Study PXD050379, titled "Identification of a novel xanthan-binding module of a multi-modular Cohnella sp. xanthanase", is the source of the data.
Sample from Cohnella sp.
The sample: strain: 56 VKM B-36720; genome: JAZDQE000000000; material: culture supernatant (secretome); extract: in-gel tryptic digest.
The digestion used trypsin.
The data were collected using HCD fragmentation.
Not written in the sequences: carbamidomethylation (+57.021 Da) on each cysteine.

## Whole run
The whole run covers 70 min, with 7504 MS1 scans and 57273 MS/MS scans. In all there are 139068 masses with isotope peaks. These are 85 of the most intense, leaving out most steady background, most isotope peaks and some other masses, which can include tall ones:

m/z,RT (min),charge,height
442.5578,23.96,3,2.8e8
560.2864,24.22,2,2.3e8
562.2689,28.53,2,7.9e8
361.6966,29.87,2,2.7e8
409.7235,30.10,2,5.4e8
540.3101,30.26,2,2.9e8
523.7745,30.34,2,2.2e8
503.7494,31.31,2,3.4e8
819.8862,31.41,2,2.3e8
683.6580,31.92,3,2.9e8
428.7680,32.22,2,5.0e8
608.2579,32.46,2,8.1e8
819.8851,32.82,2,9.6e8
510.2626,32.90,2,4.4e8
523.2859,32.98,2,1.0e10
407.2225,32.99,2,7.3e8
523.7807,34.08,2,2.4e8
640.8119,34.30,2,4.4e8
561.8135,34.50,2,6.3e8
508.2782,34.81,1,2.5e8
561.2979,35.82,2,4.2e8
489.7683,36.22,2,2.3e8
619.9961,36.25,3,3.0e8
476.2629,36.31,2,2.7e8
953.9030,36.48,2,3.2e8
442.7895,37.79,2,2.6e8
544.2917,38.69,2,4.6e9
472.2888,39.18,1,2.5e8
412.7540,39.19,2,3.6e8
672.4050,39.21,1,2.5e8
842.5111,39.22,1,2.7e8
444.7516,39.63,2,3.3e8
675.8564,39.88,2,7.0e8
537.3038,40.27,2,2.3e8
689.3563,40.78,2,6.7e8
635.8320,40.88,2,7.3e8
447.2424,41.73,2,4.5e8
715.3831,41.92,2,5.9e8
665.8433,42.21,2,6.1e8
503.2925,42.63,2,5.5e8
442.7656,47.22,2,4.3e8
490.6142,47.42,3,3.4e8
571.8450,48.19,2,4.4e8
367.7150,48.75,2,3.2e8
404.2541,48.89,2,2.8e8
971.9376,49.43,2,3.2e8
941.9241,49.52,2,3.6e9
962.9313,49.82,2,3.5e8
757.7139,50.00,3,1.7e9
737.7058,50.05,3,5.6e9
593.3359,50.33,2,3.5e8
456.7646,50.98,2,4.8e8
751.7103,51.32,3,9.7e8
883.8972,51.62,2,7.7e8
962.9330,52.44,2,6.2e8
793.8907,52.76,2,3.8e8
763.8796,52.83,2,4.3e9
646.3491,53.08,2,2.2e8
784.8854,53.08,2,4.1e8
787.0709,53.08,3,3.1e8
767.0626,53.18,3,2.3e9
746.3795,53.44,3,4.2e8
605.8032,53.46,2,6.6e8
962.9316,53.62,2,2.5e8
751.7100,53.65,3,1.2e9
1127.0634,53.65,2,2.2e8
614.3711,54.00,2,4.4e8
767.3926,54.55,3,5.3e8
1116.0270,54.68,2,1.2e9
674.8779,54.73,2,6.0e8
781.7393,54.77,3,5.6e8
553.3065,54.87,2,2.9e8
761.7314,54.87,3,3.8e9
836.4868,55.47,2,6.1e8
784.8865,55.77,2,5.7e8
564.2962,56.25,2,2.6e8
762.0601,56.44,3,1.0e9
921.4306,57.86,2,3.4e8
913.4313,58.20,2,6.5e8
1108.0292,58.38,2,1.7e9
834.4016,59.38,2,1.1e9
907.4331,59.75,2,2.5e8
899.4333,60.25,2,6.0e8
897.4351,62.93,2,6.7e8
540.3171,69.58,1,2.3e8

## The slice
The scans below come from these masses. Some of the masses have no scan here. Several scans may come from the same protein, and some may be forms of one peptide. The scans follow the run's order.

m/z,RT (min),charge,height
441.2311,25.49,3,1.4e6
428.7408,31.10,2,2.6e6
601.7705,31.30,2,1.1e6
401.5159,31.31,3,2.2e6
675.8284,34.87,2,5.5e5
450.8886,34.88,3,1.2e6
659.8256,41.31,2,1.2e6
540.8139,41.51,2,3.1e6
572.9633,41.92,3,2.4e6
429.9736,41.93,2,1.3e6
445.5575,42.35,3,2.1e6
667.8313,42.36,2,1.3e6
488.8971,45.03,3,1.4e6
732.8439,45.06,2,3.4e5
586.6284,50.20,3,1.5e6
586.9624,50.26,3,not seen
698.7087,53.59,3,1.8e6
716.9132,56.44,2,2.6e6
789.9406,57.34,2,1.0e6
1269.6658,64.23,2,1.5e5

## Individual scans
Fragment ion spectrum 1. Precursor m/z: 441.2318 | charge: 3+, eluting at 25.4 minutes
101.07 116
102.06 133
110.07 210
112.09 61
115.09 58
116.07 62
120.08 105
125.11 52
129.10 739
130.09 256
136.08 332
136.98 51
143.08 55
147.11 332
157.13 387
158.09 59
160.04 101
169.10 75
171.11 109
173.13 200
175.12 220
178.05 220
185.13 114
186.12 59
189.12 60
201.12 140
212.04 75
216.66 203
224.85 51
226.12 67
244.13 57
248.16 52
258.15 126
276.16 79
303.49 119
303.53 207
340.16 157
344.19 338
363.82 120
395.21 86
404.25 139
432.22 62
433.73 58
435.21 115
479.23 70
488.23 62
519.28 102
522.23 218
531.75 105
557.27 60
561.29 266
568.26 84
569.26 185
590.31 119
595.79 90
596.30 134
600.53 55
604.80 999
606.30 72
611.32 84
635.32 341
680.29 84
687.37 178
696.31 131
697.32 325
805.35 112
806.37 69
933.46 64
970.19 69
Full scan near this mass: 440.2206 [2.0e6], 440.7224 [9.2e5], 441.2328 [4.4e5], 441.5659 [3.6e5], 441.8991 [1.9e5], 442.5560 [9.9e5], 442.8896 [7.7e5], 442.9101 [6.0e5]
Annotated peaks:
- 604.80: y(10)^2
- 129.10: y(1)-H2O
- 635.32: b(5)
- 344.19: y(6)^2
- 136.08: imm. Y
- 147.11: y(1)
- 561.29: y(9)^2
- 130.09: y(1)-NH3
- 522.23: internal-SYRD
- 173.13: a(2)
- 687.37: y(6)
- 201.12: b(2)
- 404.25: y(3)
- 102.06: imm. E
- 258.15: y(2)-H2O
- 590.31: y(5)
- 519.28: y(4)
- 595.79: y(10)-H2O^2
- 276.16: y(2)
- 112.09: imm. R-NH3
Call: LSYRDPADKEK, probability 99%
From: Threonine--tRNA ligase (thrS, A0ABT6TCU4, Cohnella hashimotonis)

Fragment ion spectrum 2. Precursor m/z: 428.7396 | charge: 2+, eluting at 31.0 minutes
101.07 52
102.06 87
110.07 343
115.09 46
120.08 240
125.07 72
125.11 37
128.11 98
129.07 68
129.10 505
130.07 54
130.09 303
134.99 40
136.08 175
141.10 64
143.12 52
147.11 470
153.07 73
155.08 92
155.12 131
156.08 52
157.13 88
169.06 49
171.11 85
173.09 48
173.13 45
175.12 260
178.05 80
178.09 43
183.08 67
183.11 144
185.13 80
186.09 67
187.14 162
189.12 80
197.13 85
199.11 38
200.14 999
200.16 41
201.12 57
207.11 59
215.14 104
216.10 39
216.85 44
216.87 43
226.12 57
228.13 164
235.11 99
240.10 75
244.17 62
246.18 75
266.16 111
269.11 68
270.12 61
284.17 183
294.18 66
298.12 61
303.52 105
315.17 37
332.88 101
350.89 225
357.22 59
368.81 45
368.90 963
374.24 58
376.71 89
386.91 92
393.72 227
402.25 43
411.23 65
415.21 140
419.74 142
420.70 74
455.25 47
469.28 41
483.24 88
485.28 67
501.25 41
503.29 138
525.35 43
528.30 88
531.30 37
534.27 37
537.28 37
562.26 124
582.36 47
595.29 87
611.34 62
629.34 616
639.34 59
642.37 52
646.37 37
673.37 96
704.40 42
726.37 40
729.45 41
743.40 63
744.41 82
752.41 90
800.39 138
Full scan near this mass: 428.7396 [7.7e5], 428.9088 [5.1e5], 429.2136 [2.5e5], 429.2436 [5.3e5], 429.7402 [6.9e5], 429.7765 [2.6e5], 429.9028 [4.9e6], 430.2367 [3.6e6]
Annotated peaks:
- 200.14: a(2)
- 629.34: y(5)
- 129.10: y(1)-H2O
- 147.11: y(1)
- 110.07: imm. H
- 130.09: y(1)-NH3
- 284.17: y(2)
- 228.13: b(2)
- 415.21: y(3)
- 266.16: y(2)-H2O
- 528.30: y(4)
- 483.24: internal-TIMH
- 611.34: y(5)-H2O
- 315.17: y(5)^2
Call: NITIMHK, probability 85% or anything else, probability 15%
From: ABC transporter ATP-binding protein (KB449_26205, A0ABT6TRB0, Cohnella hashimotonis)

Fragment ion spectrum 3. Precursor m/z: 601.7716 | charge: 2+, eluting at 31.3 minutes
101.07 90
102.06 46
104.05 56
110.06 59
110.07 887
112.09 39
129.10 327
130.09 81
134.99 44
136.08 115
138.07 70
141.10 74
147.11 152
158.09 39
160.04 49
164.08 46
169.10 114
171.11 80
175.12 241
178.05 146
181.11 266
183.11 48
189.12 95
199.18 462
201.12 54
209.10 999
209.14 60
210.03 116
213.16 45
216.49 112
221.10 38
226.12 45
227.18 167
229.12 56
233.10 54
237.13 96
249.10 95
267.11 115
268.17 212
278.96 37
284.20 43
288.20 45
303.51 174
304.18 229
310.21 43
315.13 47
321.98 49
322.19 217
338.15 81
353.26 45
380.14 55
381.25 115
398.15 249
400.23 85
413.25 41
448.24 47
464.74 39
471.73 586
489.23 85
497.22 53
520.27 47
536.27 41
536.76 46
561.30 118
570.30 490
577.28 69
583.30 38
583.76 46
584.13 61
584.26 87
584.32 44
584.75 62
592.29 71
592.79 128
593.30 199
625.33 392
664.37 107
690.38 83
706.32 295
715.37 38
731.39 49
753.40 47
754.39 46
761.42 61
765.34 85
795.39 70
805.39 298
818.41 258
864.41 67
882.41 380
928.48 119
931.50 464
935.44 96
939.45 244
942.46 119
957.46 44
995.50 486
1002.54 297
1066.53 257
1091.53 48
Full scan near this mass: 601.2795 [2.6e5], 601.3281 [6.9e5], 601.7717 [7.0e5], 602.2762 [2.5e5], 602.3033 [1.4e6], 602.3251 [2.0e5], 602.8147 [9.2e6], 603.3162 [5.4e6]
Annotated peaks:
- 110.07: imm. H
- 471.73: y(7)^2
- 805.39: y(6)
- 706.32: y(5)
- 398.15: b(3)
- 175.12: y(1)
- 577.28: y(4)
- 104.05: imm. M
- 380.14: b(3)-H2O
- 233.10: a(2)
- 497.22: b(4)
- 448.24: y(3)
- 102.06: imm. E
- 158.09: y(1)-NH3
- 112.09: imm. R-NH3
Call: MEHVEELCR, probability 99%
From: ABC transporter ATP-binding protein (KB449_26205, A0ABT6TRB0, Cohnella hashimotonis)
Probably co-isolated: HAISTFM(+15.99)PQR [z=2] - b(2) 209.10, b(3) 322.19, y(6) 795.39, y(7) 882.41, y(8) 995.50, y(9) 1066.53

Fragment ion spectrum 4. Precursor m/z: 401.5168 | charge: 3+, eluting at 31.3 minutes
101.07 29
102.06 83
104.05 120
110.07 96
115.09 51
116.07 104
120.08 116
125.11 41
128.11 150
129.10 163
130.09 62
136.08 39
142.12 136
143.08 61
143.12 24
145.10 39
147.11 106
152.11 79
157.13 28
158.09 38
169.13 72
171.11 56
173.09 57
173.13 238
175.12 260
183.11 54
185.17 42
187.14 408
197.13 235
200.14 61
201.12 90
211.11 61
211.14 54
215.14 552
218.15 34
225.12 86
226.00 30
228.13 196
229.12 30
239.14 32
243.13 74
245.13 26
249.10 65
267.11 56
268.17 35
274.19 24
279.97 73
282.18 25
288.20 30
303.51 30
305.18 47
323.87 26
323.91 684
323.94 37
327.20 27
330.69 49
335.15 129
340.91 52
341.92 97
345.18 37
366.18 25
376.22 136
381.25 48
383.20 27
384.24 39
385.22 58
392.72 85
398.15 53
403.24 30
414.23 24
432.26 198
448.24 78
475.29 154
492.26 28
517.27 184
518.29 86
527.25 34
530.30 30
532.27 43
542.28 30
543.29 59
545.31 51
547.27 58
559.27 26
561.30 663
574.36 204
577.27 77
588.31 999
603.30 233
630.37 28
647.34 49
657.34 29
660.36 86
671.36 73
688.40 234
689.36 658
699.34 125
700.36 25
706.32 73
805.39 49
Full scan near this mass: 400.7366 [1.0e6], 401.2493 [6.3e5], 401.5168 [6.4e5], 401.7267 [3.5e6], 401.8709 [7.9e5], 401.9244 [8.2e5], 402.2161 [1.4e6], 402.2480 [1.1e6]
The same neutral mass as scan 3, at another charge and at about the same time. Shared peaks include that scan's b(3), y(1), y(3), y(4), y(5) and y(6).
Annotated peaks:
- 175.12: y(1)
- 335.15: y(2)
- 104.05: imm. M
- 110.07: imm. H
- 102.06: imm. E
- 448.24: y(3)
- 577.27: y(4)
- 706.32: y(5)
- 398.15: b(3)
- 805.39: y(6)
- 158.09: y(1)-NH3
- 527.25: y(8)-H2O^2
- 559.27: y(4)-H2O
Call: MEHVEELCR, probability 90%
From: ABC transporter ATP-binding protein (KB449_26205, A0ABT6TRB0, Cohnella hashimotonis)

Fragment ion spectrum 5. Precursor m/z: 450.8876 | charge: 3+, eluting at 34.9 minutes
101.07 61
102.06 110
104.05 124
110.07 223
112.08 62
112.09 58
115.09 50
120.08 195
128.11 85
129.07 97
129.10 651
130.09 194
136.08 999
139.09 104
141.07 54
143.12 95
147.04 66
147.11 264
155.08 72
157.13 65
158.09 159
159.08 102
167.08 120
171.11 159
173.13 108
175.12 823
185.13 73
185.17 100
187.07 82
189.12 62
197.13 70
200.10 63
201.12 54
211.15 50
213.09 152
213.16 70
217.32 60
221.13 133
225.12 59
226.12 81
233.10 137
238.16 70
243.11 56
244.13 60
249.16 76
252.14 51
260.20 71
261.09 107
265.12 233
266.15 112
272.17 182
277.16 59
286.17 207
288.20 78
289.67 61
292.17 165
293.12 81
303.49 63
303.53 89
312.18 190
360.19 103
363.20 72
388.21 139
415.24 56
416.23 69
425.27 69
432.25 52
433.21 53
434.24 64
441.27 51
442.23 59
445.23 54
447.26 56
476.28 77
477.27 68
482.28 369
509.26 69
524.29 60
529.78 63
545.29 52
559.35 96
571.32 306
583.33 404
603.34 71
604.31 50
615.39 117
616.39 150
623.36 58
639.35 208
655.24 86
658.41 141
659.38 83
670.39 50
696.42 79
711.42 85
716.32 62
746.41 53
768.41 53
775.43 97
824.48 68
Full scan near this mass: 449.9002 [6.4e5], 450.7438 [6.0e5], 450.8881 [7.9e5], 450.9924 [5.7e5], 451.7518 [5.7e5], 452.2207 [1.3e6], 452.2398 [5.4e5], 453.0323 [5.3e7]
Annotated peaks:
- 136.08: imm. Y
- 175.12: y(1)
- 583.33: y(5)
- 482.28: y(4)
- 265.12: a(2)
- 110.07: imm. H
- 312.18: y(2)
- 292.17: y(5)^2
- 158.09: y(1)-NH3
- 104.05: imm. M
- 102.06: imm. E
- 655.24: b(6)
- 293.12: b(2)
- 696.42: y(6)
- 425.27: y(3)
- 824.48: y(8)
- 529.78: y(10)^2
- 112.09: imm. R-NH3
- 447.26: y(9)-H2O^2
Call: YEM(+15.99)SGALTGLHR, probability 99%
From: Threonine--tRNA ligase (thrS, A0ABT6TCU4, Cohnella hashimotonis)

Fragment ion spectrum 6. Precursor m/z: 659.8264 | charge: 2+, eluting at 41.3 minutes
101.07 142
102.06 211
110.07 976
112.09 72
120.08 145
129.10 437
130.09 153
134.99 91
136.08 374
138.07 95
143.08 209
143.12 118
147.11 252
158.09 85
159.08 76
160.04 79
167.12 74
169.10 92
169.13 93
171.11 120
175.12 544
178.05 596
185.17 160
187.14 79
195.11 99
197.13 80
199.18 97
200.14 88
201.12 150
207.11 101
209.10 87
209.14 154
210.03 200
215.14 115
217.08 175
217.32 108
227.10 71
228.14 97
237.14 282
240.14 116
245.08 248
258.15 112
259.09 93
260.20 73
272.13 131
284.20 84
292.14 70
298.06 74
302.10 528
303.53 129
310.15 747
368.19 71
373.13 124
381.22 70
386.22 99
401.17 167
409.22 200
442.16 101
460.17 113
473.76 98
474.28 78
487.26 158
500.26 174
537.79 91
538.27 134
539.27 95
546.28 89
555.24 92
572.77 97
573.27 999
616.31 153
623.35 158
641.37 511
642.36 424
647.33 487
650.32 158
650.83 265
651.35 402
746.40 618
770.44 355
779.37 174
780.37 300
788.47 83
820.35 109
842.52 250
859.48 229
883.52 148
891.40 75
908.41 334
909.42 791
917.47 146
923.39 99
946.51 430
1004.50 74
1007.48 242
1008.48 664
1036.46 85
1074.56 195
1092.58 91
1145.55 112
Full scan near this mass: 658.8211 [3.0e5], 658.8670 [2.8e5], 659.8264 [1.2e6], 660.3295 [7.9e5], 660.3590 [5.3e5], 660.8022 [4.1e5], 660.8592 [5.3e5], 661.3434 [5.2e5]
Annotated peaks: none made
Call: no peptide assigned

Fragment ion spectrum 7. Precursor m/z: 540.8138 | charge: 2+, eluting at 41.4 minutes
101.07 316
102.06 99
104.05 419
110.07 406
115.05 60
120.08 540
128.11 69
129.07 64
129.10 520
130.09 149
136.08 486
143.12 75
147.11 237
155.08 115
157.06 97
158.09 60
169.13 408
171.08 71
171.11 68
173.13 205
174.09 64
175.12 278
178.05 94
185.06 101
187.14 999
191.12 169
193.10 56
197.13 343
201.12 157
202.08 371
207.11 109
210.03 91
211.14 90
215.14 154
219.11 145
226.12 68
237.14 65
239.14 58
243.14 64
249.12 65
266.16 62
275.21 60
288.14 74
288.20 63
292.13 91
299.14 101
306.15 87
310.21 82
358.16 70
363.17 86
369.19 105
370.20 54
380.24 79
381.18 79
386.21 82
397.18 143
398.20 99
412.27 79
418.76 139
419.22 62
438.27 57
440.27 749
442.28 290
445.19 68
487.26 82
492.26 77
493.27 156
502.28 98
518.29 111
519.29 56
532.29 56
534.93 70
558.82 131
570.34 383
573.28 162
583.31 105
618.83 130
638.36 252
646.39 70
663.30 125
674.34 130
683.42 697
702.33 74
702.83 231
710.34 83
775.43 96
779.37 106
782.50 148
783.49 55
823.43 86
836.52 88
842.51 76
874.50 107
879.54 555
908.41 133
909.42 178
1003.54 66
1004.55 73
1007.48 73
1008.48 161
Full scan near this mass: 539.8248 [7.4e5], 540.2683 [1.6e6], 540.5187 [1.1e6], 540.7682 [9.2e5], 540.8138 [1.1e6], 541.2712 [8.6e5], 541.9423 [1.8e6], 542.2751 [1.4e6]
Annotated peaks:
- 440.27: y(8)^2
- 683.42: y(6)
- 879.54: y(8)
- 570.34: y(5)
- 202.08: b(2)
- 101.07: imm. Q
- 442.28: y(4)
- 175.12: y(1)
- 185.06: b(2)-NH3
- 299.14: b(3)
- 398.20: b(4)
- 310.21: internal-PVL
- 381.18: b(4)-NH3
- 174.09: a(2)
- 288.20: y(2)
- 158.09: y(1)-NH3
Call: SNPVLQGPIR, probability 99%
From: ABC transporter ATP-binding protein (KB449_26205, A0ABT6TRB0, Cohnella hashimotonis)

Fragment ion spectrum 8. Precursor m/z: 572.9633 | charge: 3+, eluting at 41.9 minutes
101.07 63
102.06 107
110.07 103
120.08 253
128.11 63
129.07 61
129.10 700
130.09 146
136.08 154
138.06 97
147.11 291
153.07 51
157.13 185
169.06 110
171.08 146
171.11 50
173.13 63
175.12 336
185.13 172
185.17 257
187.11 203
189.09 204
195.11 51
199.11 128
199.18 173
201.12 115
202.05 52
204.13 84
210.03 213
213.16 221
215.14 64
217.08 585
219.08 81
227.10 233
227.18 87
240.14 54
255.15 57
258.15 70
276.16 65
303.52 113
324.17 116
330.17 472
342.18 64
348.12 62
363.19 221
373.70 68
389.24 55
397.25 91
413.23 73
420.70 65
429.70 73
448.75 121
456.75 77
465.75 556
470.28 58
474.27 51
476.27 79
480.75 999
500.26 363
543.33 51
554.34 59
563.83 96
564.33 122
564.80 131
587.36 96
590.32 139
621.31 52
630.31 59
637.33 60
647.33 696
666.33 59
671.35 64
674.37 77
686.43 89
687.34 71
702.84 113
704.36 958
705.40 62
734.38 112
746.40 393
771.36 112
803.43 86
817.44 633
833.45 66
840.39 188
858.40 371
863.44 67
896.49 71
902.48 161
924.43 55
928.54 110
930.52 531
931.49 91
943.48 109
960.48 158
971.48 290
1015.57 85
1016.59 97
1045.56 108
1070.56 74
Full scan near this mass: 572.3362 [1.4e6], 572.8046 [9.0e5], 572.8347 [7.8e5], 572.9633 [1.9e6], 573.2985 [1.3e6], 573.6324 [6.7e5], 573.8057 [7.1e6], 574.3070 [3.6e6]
Annotated peaks:
- 647.33: y(5)
- 746.40: y(6)
- 858.40: b(8)
- 500.26: y(4)
- 175.12: y(1)
- 971.48: b(9)
- 120.08: imm. F
- 840.39: b(8)-H2O
- 324.17: y(5)^2
- 771.36: b(7)
- 943.48: a(9)
- 102.06: a(1)
- 110.07: imm. H
- 1070.56: b(10)
- 413.23: y(3)
- 429.70: b(8)^2
- 373.70: y(6)^2
- 420.70: b(8)-H2O^2
- 215.14: a(2)
- 630.31: y(5)-NH3
Call: ELRDD(+14.02)GASIVFSTHR, probability 30% or ELRD(+14.02)DGASIVFSTHR, probability 30% or E(+14.02)LRDDGASIVFSTHR, probability 15% or ELR(+14.02)DDGASIVFSTHR, probability 10%
The doubt is over which residue is modified.
From: ABC transporter ATP-binding protein (KB449_26205, A0ABT6TRB0, Cohnella hashimotonis)

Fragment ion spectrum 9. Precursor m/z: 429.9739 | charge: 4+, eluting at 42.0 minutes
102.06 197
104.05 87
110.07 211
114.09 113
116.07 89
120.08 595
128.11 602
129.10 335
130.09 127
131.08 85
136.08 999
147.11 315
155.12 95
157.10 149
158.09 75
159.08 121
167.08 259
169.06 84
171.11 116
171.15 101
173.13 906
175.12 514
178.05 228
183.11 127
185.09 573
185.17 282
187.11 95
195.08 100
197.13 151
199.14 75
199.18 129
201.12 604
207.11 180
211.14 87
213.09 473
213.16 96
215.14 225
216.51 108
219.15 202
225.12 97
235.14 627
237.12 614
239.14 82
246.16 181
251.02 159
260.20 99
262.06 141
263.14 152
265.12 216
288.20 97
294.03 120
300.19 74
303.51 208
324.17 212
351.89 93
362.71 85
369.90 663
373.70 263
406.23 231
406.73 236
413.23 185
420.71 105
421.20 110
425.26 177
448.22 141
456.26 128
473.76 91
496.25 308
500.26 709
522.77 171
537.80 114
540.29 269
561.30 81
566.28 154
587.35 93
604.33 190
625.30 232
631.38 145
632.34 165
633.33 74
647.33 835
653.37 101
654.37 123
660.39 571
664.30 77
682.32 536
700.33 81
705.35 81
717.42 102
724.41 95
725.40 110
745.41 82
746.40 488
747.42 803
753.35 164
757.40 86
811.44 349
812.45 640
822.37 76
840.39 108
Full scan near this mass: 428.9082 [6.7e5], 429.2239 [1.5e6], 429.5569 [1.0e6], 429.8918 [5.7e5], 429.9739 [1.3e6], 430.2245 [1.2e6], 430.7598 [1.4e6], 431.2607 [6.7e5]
Annotated peaks:
- 647.33: y(5)
- 500.26: y(4)
- 120.08: imm. F
- 682.32: b(6)-H2O
- 175.12: y(1)
- 746.40: y(6)
- 496.25: b(4)-H2O
- 373.70: y(6)^2
- 625.30: b(5)-H2O
- 215.14: a(2)
- 324.17: y(5)^2
- 110.07: imm. H
- 102.06: a(1)
- 413.23: y(3)
- 207.11: y(3)^2
- 753.35: b(7)-H2O
- 537.80: y(10)^2
- 840.39: b(8)-H2O
- 225.12: b(2)-H2O
- 473.76: y(8)^2
- 700.33: b(6)
- 158.09: y(1)-NH3
- 300.19: internal-SIV
Call: ELRDD(+14.02)GASIVFSTHR, probability 40% or ELRD(+14.02)DGASIVFSTHR, probability 25% or E(+14.02)LRDDGASIVFSTHR, probability 15% or ELR(+14.02)DDGASIVFSTHR, probability 10%
The doubt is over which residue is modified.
From: ABC transporter ATP-binding protein (KB449_26205, A0ABT6TRB0, Cohnella hashimotonis)

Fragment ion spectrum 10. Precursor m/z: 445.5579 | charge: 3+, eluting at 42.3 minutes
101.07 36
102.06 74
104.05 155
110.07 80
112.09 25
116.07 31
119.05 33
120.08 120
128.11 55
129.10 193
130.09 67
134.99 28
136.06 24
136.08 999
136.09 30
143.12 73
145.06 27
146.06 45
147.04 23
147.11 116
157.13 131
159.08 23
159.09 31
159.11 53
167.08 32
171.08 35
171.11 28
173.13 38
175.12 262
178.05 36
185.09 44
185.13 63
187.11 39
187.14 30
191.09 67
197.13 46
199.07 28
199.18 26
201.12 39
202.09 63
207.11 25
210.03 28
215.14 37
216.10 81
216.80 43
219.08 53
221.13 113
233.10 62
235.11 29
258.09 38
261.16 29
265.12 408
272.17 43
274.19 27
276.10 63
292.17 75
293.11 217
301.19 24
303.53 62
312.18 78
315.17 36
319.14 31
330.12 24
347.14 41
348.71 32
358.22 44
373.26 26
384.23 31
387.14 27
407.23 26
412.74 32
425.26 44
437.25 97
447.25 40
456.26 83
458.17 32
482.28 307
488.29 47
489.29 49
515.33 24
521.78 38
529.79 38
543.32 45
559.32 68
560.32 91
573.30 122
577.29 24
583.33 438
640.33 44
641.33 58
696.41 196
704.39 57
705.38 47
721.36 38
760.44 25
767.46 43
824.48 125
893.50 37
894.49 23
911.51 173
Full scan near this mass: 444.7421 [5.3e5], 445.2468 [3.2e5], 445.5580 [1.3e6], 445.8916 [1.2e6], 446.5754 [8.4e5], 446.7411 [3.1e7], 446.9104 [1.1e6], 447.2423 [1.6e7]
Compared with scan 5, the neutral mass is about 15.99 Da lighter. Shared peaks include that scan's y(1), y(2), y(3), y(4), y(5), y(5)^2, y(6) and y(8). Shifted by that mass, divided by the ion's charge: that scan's y(10)^2 to 521.78.
Annotated peaks:
- 136.08: imm. Y
- 583.33: y(5)
- 265.12: a(2)
- 482.28: y(4)
- 175.12: y(1)
- 293.11: b(2)
- 696.41: y(6)
- 911.51: y(9)
- 104.05: imm. M
- 157.13: internal-AL-CO
- 824.48: y(8)
- 456.26: y(9)^2
- 216.10: internal-SGA
- 110.07: imm. H
- 312.18: y(2)
- 292.17: y(5)^2
- 102.06: imm. E
- 143.12: internal-GL-CO
- 191.09: internal-MS-CO
- 185.13: internal-AL
- 276.10: internal-MSG
- 219.08: internal-MS
- 197.13: internal-LT-H2O
- 425.26: y(3)
- 767.46: y(7)
- 347.14: internal-MSGA
- 447.25: y(9)-H2O^2
- 521.78: y(10)^2
- 258.09: internal-MSG-H2O
- 215.14: internal-LT
- 893.50: y(9)-H2O
- 412.74: y(8)^2
- 348.71: y(6)^2
- 384.23: y(7)^2
- 187.14: internal-LT-CO
- 171.11: internal-GL
- 145.06: internal-SG
- 112.09: imm. R-NH3
- 577.29: y(11)-H2O^2
- 159.08: internal-TG
- 894.49: y(9)-NH3
Call: YEMSGALTGLHR, probability 99%
From: Threonine--tRNA ligase (thrS, A0ABT6TCU4, Cohnella hashimotonis)

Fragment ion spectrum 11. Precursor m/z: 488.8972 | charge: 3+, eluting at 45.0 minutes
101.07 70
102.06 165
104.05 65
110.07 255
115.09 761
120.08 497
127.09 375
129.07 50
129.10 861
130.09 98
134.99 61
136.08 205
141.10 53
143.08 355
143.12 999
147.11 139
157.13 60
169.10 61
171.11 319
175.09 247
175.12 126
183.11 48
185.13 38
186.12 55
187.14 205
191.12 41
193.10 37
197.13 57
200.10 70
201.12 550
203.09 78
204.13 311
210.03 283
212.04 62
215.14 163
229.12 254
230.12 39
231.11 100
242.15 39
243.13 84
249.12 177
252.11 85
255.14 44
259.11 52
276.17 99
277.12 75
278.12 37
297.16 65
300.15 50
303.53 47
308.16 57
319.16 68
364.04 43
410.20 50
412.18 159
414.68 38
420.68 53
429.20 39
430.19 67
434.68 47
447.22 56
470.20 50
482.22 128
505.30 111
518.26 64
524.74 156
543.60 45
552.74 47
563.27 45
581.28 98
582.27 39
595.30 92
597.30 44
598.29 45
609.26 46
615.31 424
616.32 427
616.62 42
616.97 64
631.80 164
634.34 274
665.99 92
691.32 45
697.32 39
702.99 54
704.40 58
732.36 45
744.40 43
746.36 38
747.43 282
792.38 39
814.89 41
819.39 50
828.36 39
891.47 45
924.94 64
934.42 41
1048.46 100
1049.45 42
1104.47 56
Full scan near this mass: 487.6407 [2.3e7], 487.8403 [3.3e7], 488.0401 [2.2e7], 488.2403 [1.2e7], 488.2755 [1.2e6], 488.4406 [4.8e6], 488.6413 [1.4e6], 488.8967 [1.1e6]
Annotated peaks:
- 120.08: imm. F
- 110.07: imm. H
- 175.09: a(2)
- 631.80: y(10)^2
- 524.74: y(8)^2
- 482.22: y(3)
- 175.12: y(1)
- 1048.46: y(8)
- 581.28: y(9)^2
- 595.30: y(4)
- 203.09: b(2)
- 104.05: imm. M
- 410.20: y(6)^2
- 819.39: y(6)
- 732.36: y(5)
- 934.42: y(7)
- 697.32: y(11)^2
Call: AMTLNDSHIFCR, probability 99%
From: Threonine--tRNA ligase (thrS, A0ABT6TCU4, Cohnella hashimotonis)

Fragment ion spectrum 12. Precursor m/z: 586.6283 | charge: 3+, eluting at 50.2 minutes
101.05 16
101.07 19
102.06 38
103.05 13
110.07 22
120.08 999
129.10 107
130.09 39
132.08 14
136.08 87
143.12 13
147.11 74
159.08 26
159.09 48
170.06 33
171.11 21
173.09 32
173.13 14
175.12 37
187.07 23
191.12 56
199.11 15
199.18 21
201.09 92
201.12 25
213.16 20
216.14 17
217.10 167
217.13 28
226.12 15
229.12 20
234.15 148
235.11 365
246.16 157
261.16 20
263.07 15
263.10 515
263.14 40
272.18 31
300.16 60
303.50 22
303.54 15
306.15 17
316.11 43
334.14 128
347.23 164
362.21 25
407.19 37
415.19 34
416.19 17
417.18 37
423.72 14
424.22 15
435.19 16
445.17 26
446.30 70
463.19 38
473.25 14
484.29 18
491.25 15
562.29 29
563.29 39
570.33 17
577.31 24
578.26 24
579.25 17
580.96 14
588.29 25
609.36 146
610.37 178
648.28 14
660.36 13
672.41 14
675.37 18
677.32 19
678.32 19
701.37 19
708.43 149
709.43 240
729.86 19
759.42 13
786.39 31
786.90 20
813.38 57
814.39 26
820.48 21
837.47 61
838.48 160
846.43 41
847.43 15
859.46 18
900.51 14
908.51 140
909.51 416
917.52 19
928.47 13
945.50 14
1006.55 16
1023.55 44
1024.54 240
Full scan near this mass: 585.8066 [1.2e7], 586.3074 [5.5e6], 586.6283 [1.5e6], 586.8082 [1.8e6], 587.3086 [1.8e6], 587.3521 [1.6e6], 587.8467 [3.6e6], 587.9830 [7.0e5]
Annotated peaks:
- 120.08: imm. F
- 1024.54: b(8)-H2O
- 129.10: y(1)-H2O
- 136.08: imm. Y
- 147.11: y(1)
- 813.38: y(6)
- 159.09: imm. W
- 846.43: b(6)
- 130.09: y(1)-NH3
- 102.06: imm. E
- 407.19: y(6)^2
- 415.19: b(3)
- 272.18: a(2)
- 786.39: y(12)^2
- 261.16: y(2)
- 729.86: y(11)^2
- 101.07: imm. Q
- 424.22: y(3)
- 945.50: b(7)
- 423.72: b(6)^2
- 473.25: b(7)^2
- 928.47: b(7)-NH3
Call: WLDRFQVPEYYNK, probability 99%
From: ABC transporter ATP-binding protein (KB449_26205, A0ABT6TRB0, Cohnella hashimotonis)

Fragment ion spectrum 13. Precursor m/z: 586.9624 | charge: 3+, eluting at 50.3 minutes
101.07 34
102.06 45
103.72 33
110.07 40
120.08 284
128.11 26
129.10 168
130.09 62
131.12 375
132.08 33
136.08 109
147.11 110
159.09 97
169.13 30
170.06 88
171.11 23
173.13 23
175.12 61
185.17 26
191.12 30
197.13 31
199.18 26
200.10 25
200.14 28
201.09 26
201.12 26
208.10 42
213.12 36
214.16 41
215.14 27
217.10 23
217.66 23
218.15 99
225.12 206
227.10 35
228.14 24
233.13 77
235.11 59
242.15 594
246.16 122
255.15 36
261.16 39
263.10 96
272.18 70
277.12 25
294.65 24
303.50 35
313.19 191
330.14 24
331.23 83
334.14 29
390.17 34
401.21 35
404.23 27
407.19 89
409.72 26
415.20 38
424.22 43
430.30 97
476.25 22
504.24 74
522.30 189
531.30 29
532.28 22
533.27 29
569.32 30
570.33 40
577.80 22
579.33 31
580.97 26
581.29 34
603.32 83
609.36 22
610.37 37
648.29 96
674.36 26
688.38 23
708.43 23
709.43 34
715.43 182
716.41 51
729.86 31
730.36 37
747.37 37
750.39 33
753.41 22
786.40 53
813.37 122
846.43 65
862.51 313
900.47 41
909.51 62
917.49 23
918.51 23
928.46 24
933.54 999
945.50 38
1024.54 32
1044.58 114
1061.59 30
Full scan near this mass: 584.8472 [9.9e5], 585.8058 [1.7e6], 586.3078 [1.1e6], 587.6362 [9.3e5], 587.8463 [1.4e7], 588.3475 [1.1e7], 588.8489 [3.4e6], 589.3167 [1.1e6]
Annotated peaks:
- 120.08: imm. F
- 129.10: y(1)-H2O
- 813.37: y(6)
- 147.11: y(1)
- 136.08: imm. Y
- 159.09: imm. W
- 407.19: y(6)^2
- 272.18: a(2)
- 846.43: b(6)
- 130.09: y(1)-NH3
- 786.40: y(12)^2
- 102.06: imm. E
- 424.22: y(3)
- 261.16: y(2)
- 945.50: b(7)
- 415.20: b(3)
- 730.36: y(11)^2 13C
- 101.07: imm. Q
- 1024.54: b(8)-H2O
- 729.86: y(11)^2
- 928.46: b(7)-NH3
- 577.80: b(9)-NH3^2
Call: WLDRFQVPEYYNK isolated at M+1, probability 95%
From: ABC transporter ATP-binding protein (KB449_26205, A0ABT6TRB0, Cohnella hashimotonis)

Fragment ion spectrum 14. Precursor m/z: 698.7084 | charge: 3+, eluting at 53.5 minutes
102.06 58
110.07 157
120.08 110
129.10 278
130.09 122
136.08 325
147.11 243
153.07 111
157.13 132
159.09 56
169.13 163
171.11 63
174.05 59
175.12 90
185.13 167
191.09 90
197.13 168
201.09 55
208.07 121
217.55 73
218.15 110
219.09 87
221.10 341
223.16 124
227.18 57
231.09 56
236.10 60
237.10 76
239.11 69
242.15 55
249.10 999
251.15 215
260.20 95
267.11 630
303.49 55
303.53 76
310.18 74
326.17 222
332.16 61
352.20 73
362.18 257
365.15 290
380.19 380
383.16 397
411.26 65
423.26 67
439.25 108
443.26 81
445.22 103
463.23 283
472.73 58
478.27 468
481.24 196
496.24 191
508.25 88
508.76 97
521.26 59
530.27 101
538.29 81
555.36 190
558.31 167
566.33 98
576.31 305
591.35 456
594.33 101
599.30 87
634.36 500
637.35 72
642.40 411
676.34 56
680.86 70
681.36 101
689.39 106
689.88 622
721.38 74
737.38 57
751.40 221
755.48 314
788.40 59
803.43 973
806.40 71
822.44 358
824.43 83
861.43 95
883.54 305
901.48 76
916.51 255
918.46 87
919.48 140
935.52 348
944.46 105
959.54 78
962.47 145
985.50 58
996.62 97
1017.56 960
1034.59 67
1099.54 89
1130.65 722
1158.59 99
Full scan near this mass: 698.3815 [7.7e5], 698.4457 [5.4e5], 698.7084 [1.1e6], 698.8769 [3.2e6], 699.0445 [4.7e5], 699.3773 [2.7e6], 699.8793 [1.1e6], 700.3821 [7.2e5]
Annotated peaks:
- 1017.56: y(9)-NH3
- 822.44: y(7)
- 935.52: y(8)
- 136.08: imm. Y
- 129.10: y(1)-H2O
- 147.11: y(1)
- 751.40: y(6)
- 110.07: imm. H
- 962.47: b(8)
- 130.09: y(1)-NH3
- 944.46: b(8)-H2O
- 530.27: b(9)^2
- 1158.59: b(10)
- 566.33: y(10)^2
- 861.43: b(7)
- 599.30: b(5)
- 538.29: y(4)
- 310.18: y(2)
- 637.35: y(5)
- 423.26: y(3)
- 1034.59: y(9)
- 411.26: internal-TPVL
- 171.11: b(2)
- 521.26: y(4)-NH3
- 472.73: b(8)-H2O^2
Call: LGYQHVYTPVLANVDLYK isolated at M+1, probability 99%
From: Threonine--tRNA ligase (thrS, A0ABT6TCU4, Cohnella hashimotonis)

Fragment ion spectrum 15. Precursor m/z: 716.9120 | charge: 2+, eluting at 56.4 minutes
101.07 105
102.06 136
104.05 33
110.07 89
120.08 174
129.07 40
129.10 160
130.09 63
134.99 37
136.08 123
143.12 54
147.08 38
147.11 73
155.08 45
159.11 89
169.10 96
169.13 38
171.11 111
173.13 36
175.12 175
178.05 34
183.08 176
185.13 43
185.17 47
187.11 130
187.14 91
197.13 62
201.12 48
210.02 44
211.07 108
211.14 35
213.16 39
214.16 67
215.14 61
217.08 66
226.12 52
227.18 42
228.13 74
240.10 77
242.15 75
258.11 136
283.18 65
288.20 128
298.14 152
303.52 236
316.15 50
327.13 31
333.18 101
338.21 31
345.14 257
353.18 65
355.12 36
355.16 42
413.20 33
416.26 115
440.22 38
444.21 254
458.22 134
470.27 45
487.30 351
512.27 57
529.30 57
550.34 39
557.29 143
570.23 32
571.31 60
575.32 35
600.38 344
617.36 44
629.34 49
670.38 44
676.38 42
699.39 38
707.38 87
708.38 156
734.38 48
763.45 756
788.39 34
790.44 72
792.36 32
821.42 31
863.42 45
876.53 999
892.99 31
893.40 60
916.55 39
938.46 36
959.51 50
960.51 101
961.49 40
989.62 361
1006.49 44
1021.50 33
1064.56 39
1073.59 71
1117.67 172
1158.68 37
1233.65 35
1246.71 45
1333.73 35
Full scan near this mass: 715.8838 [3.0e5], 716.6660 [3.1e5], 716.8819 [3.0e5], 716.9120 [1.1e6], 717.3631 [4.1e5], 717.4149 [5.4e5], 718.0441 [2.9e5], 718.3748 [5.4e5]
Annotated peaks:
- 876.53: y(7)
- 763.45: y(6)
- 989.62: y(8)
- 487.30: y(4)
- 600.38: y(5)
- 345.14: internal-SEQ
- 444.21: b(4)
- 175.12: y(1)
- 1117.67: y(9)
- 298.14: b(3)-H2O
- 557.29: b(5)
- 102.06: imm. E
- 258.11: internal-EQ
- 458.22: internal-SEQI
- 187.11: b(2)
- 288.20: y(2)
- 136.08: imm. Y
- 416.26: y(3)
- 101.07: imm. Q
- 169.10: b(2)-H2O
- 159.11: a(2)
- 240.10: internal-EQ-H2O
- 242.15: internal-QI
- 214.16: internal-QI-CO
- 217.08: internal-SE
- 529.30: a(5)
- 316.15: b(3)
- 470.27: y(4)-NH3
- 1246.71: y(10)
- 670.38: b(6)
- 185.13: internal-LA
- 227.18: internal-IL
- 327.13: internal-SEQ-H2O
Call: VSEQILYLAQLR, probability 99%
From: ABC transporter ATP-binding protein (KB449_26205, A0ABT6TRB0, Cohnella hashimotonis)

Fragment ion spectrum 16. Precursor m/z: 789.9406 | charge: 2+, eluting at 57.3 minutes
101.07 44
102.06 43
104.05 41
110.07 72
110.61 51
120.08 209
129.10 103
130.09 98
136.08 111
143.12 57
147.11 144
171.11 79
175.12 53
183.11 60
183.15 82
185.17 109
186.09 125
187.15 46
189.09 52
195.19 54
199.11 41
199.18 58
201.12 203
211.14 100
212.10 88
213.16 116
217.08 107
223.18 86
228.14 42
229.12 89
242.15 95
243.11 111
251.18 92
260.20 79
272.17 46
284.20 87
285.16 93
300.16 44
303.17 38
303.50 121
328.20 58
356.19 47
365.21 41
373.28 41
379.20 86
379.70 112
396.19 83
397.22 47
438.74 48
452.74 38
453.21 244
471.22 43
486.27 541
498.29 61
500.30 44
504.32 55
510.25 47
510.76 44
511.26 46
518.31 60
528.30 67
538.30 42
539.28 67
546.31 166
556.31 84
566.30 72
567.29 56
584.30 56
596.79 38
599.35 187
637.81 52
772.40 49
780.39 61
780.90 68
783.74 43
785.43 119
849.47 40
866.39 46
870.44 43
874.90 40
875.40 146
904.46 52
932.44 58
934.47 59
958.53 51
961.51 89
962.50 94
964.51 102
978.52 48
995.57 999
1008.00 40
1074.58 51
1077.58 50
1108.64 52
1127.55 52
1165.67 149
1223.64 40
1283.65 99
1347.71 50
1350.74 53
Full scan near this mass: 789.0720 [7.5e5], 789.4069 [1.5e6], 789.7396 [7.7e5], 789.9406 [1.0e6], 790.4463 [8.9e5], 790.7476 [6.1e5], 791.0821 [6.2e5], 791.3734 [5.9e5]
Annotated peaks:
- 995.57: y(9)
- 486.27: y(5)
- 453.21: b(5)-H2O
- 201.12: a(2)
- 599.35: y(6)
- 1165.67: y(11)
- 147.11: y(1)
- 785.43: y(7)
- 243.11: internal-GQG
- 129.10: y(1)-H2O
- 130.09: y(1)-NH3
- 962.50: b(9)-H2O
- 285.16: internal-VGQ
- 229.12: b(2)
- 556.31: a(6)
- 396.19: b(4)-H2O
- 566.30: b(6)-H2O
- 498.29: y(9)^2
- 584.30: b(6)
- 1350.74: y(13)
- 1108.64: y(10)
- 356.19: internal-GQGL
- 397.22: internal-PLW
- 101.07: imm. Q
- 102.06: a(1)
- 471.22: b(5)
Call: EVGQGLPLWLPNGAK, probability 99%
From: Threonine--tRNA ligase (thrS, A0ABT6TCU4, Cohnella hashimotonis)

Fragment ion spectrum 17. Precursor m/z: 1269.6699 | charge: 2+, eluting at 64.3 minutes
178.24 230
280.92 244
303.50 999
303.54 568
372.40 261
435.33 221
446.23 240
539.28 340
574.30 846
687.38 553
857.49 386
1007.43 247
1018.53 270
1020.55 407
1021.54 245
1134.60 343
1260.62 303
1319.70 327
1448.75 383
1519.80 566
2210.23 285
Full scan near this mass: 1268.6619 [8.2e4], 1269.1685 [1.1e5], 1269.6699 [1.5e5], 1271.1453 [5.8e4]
Annotated peaks:
- 574.30: y(7)
- 1519.80: y(16)
- 687.38: y(8)
- 1020.55: y(11)
- 857.49: y(10)
- 1448.75: y(15)
- 539.28: b(6)-NH3
- 1319.70: y(14)
- 1260.62: precursor-NH3^2
- 1018.53: b(10)
- 446.23: y(5)
Call: TAVNGLSFEVAQ(+0.98)GEIYGLLGANGAGK isolated at M+1, probability 65% or TAVNGLSFEVAQGEIYGLLGANGAGK isolated at M+2, probability 25%
The 1 Da shift has two readings: isotope or deamidation.
From: ABC transporter ATP-binding protein (KB449_26205, A0ABT6TRB0, Cohnella hashimotonis)

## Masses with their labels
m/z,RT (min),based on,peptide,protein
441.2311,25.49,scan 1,LSYRDPADKEK,thrS
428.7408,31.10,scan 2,NITIMHK,ABC transporter ATP-binding protein (A0ABT6TRB0)
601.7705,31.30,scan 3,MEHVEELCR,ABC transporter ATP-binding protein (A0ABT6TRB0)
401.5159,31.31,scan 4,MEHVEELCR,ABC transporter ATP-binding protein (A0ABT6TRB0)
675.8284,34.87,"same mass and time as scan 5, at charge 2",YEM(+15.99)SGALTGLHR,thrS
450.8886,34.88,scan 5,YEM(+15.99)SGALTGLHR,thrS
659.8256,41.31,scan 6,unknown,-
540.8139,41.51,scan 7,SNPVLQGPIR,ABC transporter ATP-binding protein (A0ABT6TRB0)
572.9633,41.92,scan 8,ELRDD(+14.02)GASIVFSTHR (site uncertain),ABC transporter ATP-binding protein (A0ABT6TRB0)
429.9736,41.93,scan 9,ELRDD(+14.02)GASIVFSTHR (site uncertain),ABC transporter ATP-binding protein (A0ABT6TRB0)
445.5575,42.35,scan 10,YEMSGALTGLHR,thrS
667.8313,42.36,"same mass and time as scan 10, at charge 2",YEMSGALTGLHR,thrS
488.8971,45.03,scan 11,AMTLNDSHIFCR,thrS
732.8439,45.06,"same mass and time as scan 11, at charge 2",AMTLNDSHIFCR,thrS
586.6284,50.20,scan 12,WLDRFQVPEYYNK,ABC transporter ATP-binding protein (A0ABT6TRB0)
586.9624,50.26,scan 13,WLDRFQVPEYYNK isolated at M+1,ABC transporter ATP-binding protein (A0ABT6TRB0)
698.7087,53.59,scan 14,LGYQHVYTPVLANVDLYK isolated at M+1,thrS
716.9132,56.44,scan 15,VSEQILYLAQLR,ABC transporter ATP-binding protein (A0ABT6TRB0)
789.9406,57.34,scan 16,EVGQGLPLWLPNGAK,thrS
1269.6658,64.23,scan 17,TAVNGLSFEVAQ(+0.98)GEIYGLLGANGAGK isolated at M+1 (uncertain),ABC transporter ATP-binding protein (A0ABT6TRB0)

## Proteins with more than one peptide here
- Scans 1, 5, 10, 11, 14 and 16: 5 peptides of Threonine--tRNA ligase (thrS, A0ABT6TCU4, Cohnella hashimotonis). These scans cover residues 261-275, 291-308, 368-379, 382-393 and 424-434 of its 646 residues.
- Scans 2, 3, 4, 7, 8, 9, 12, 13, 15 and 17: 7 peptides of ABC transporter ATP-binding protein (KB449_26205, A0ABT6TRB0, Cohnella hashimotonis). These scans cover residues 17-42, 90-101, 115-127 and 176-216 of its 300 residues.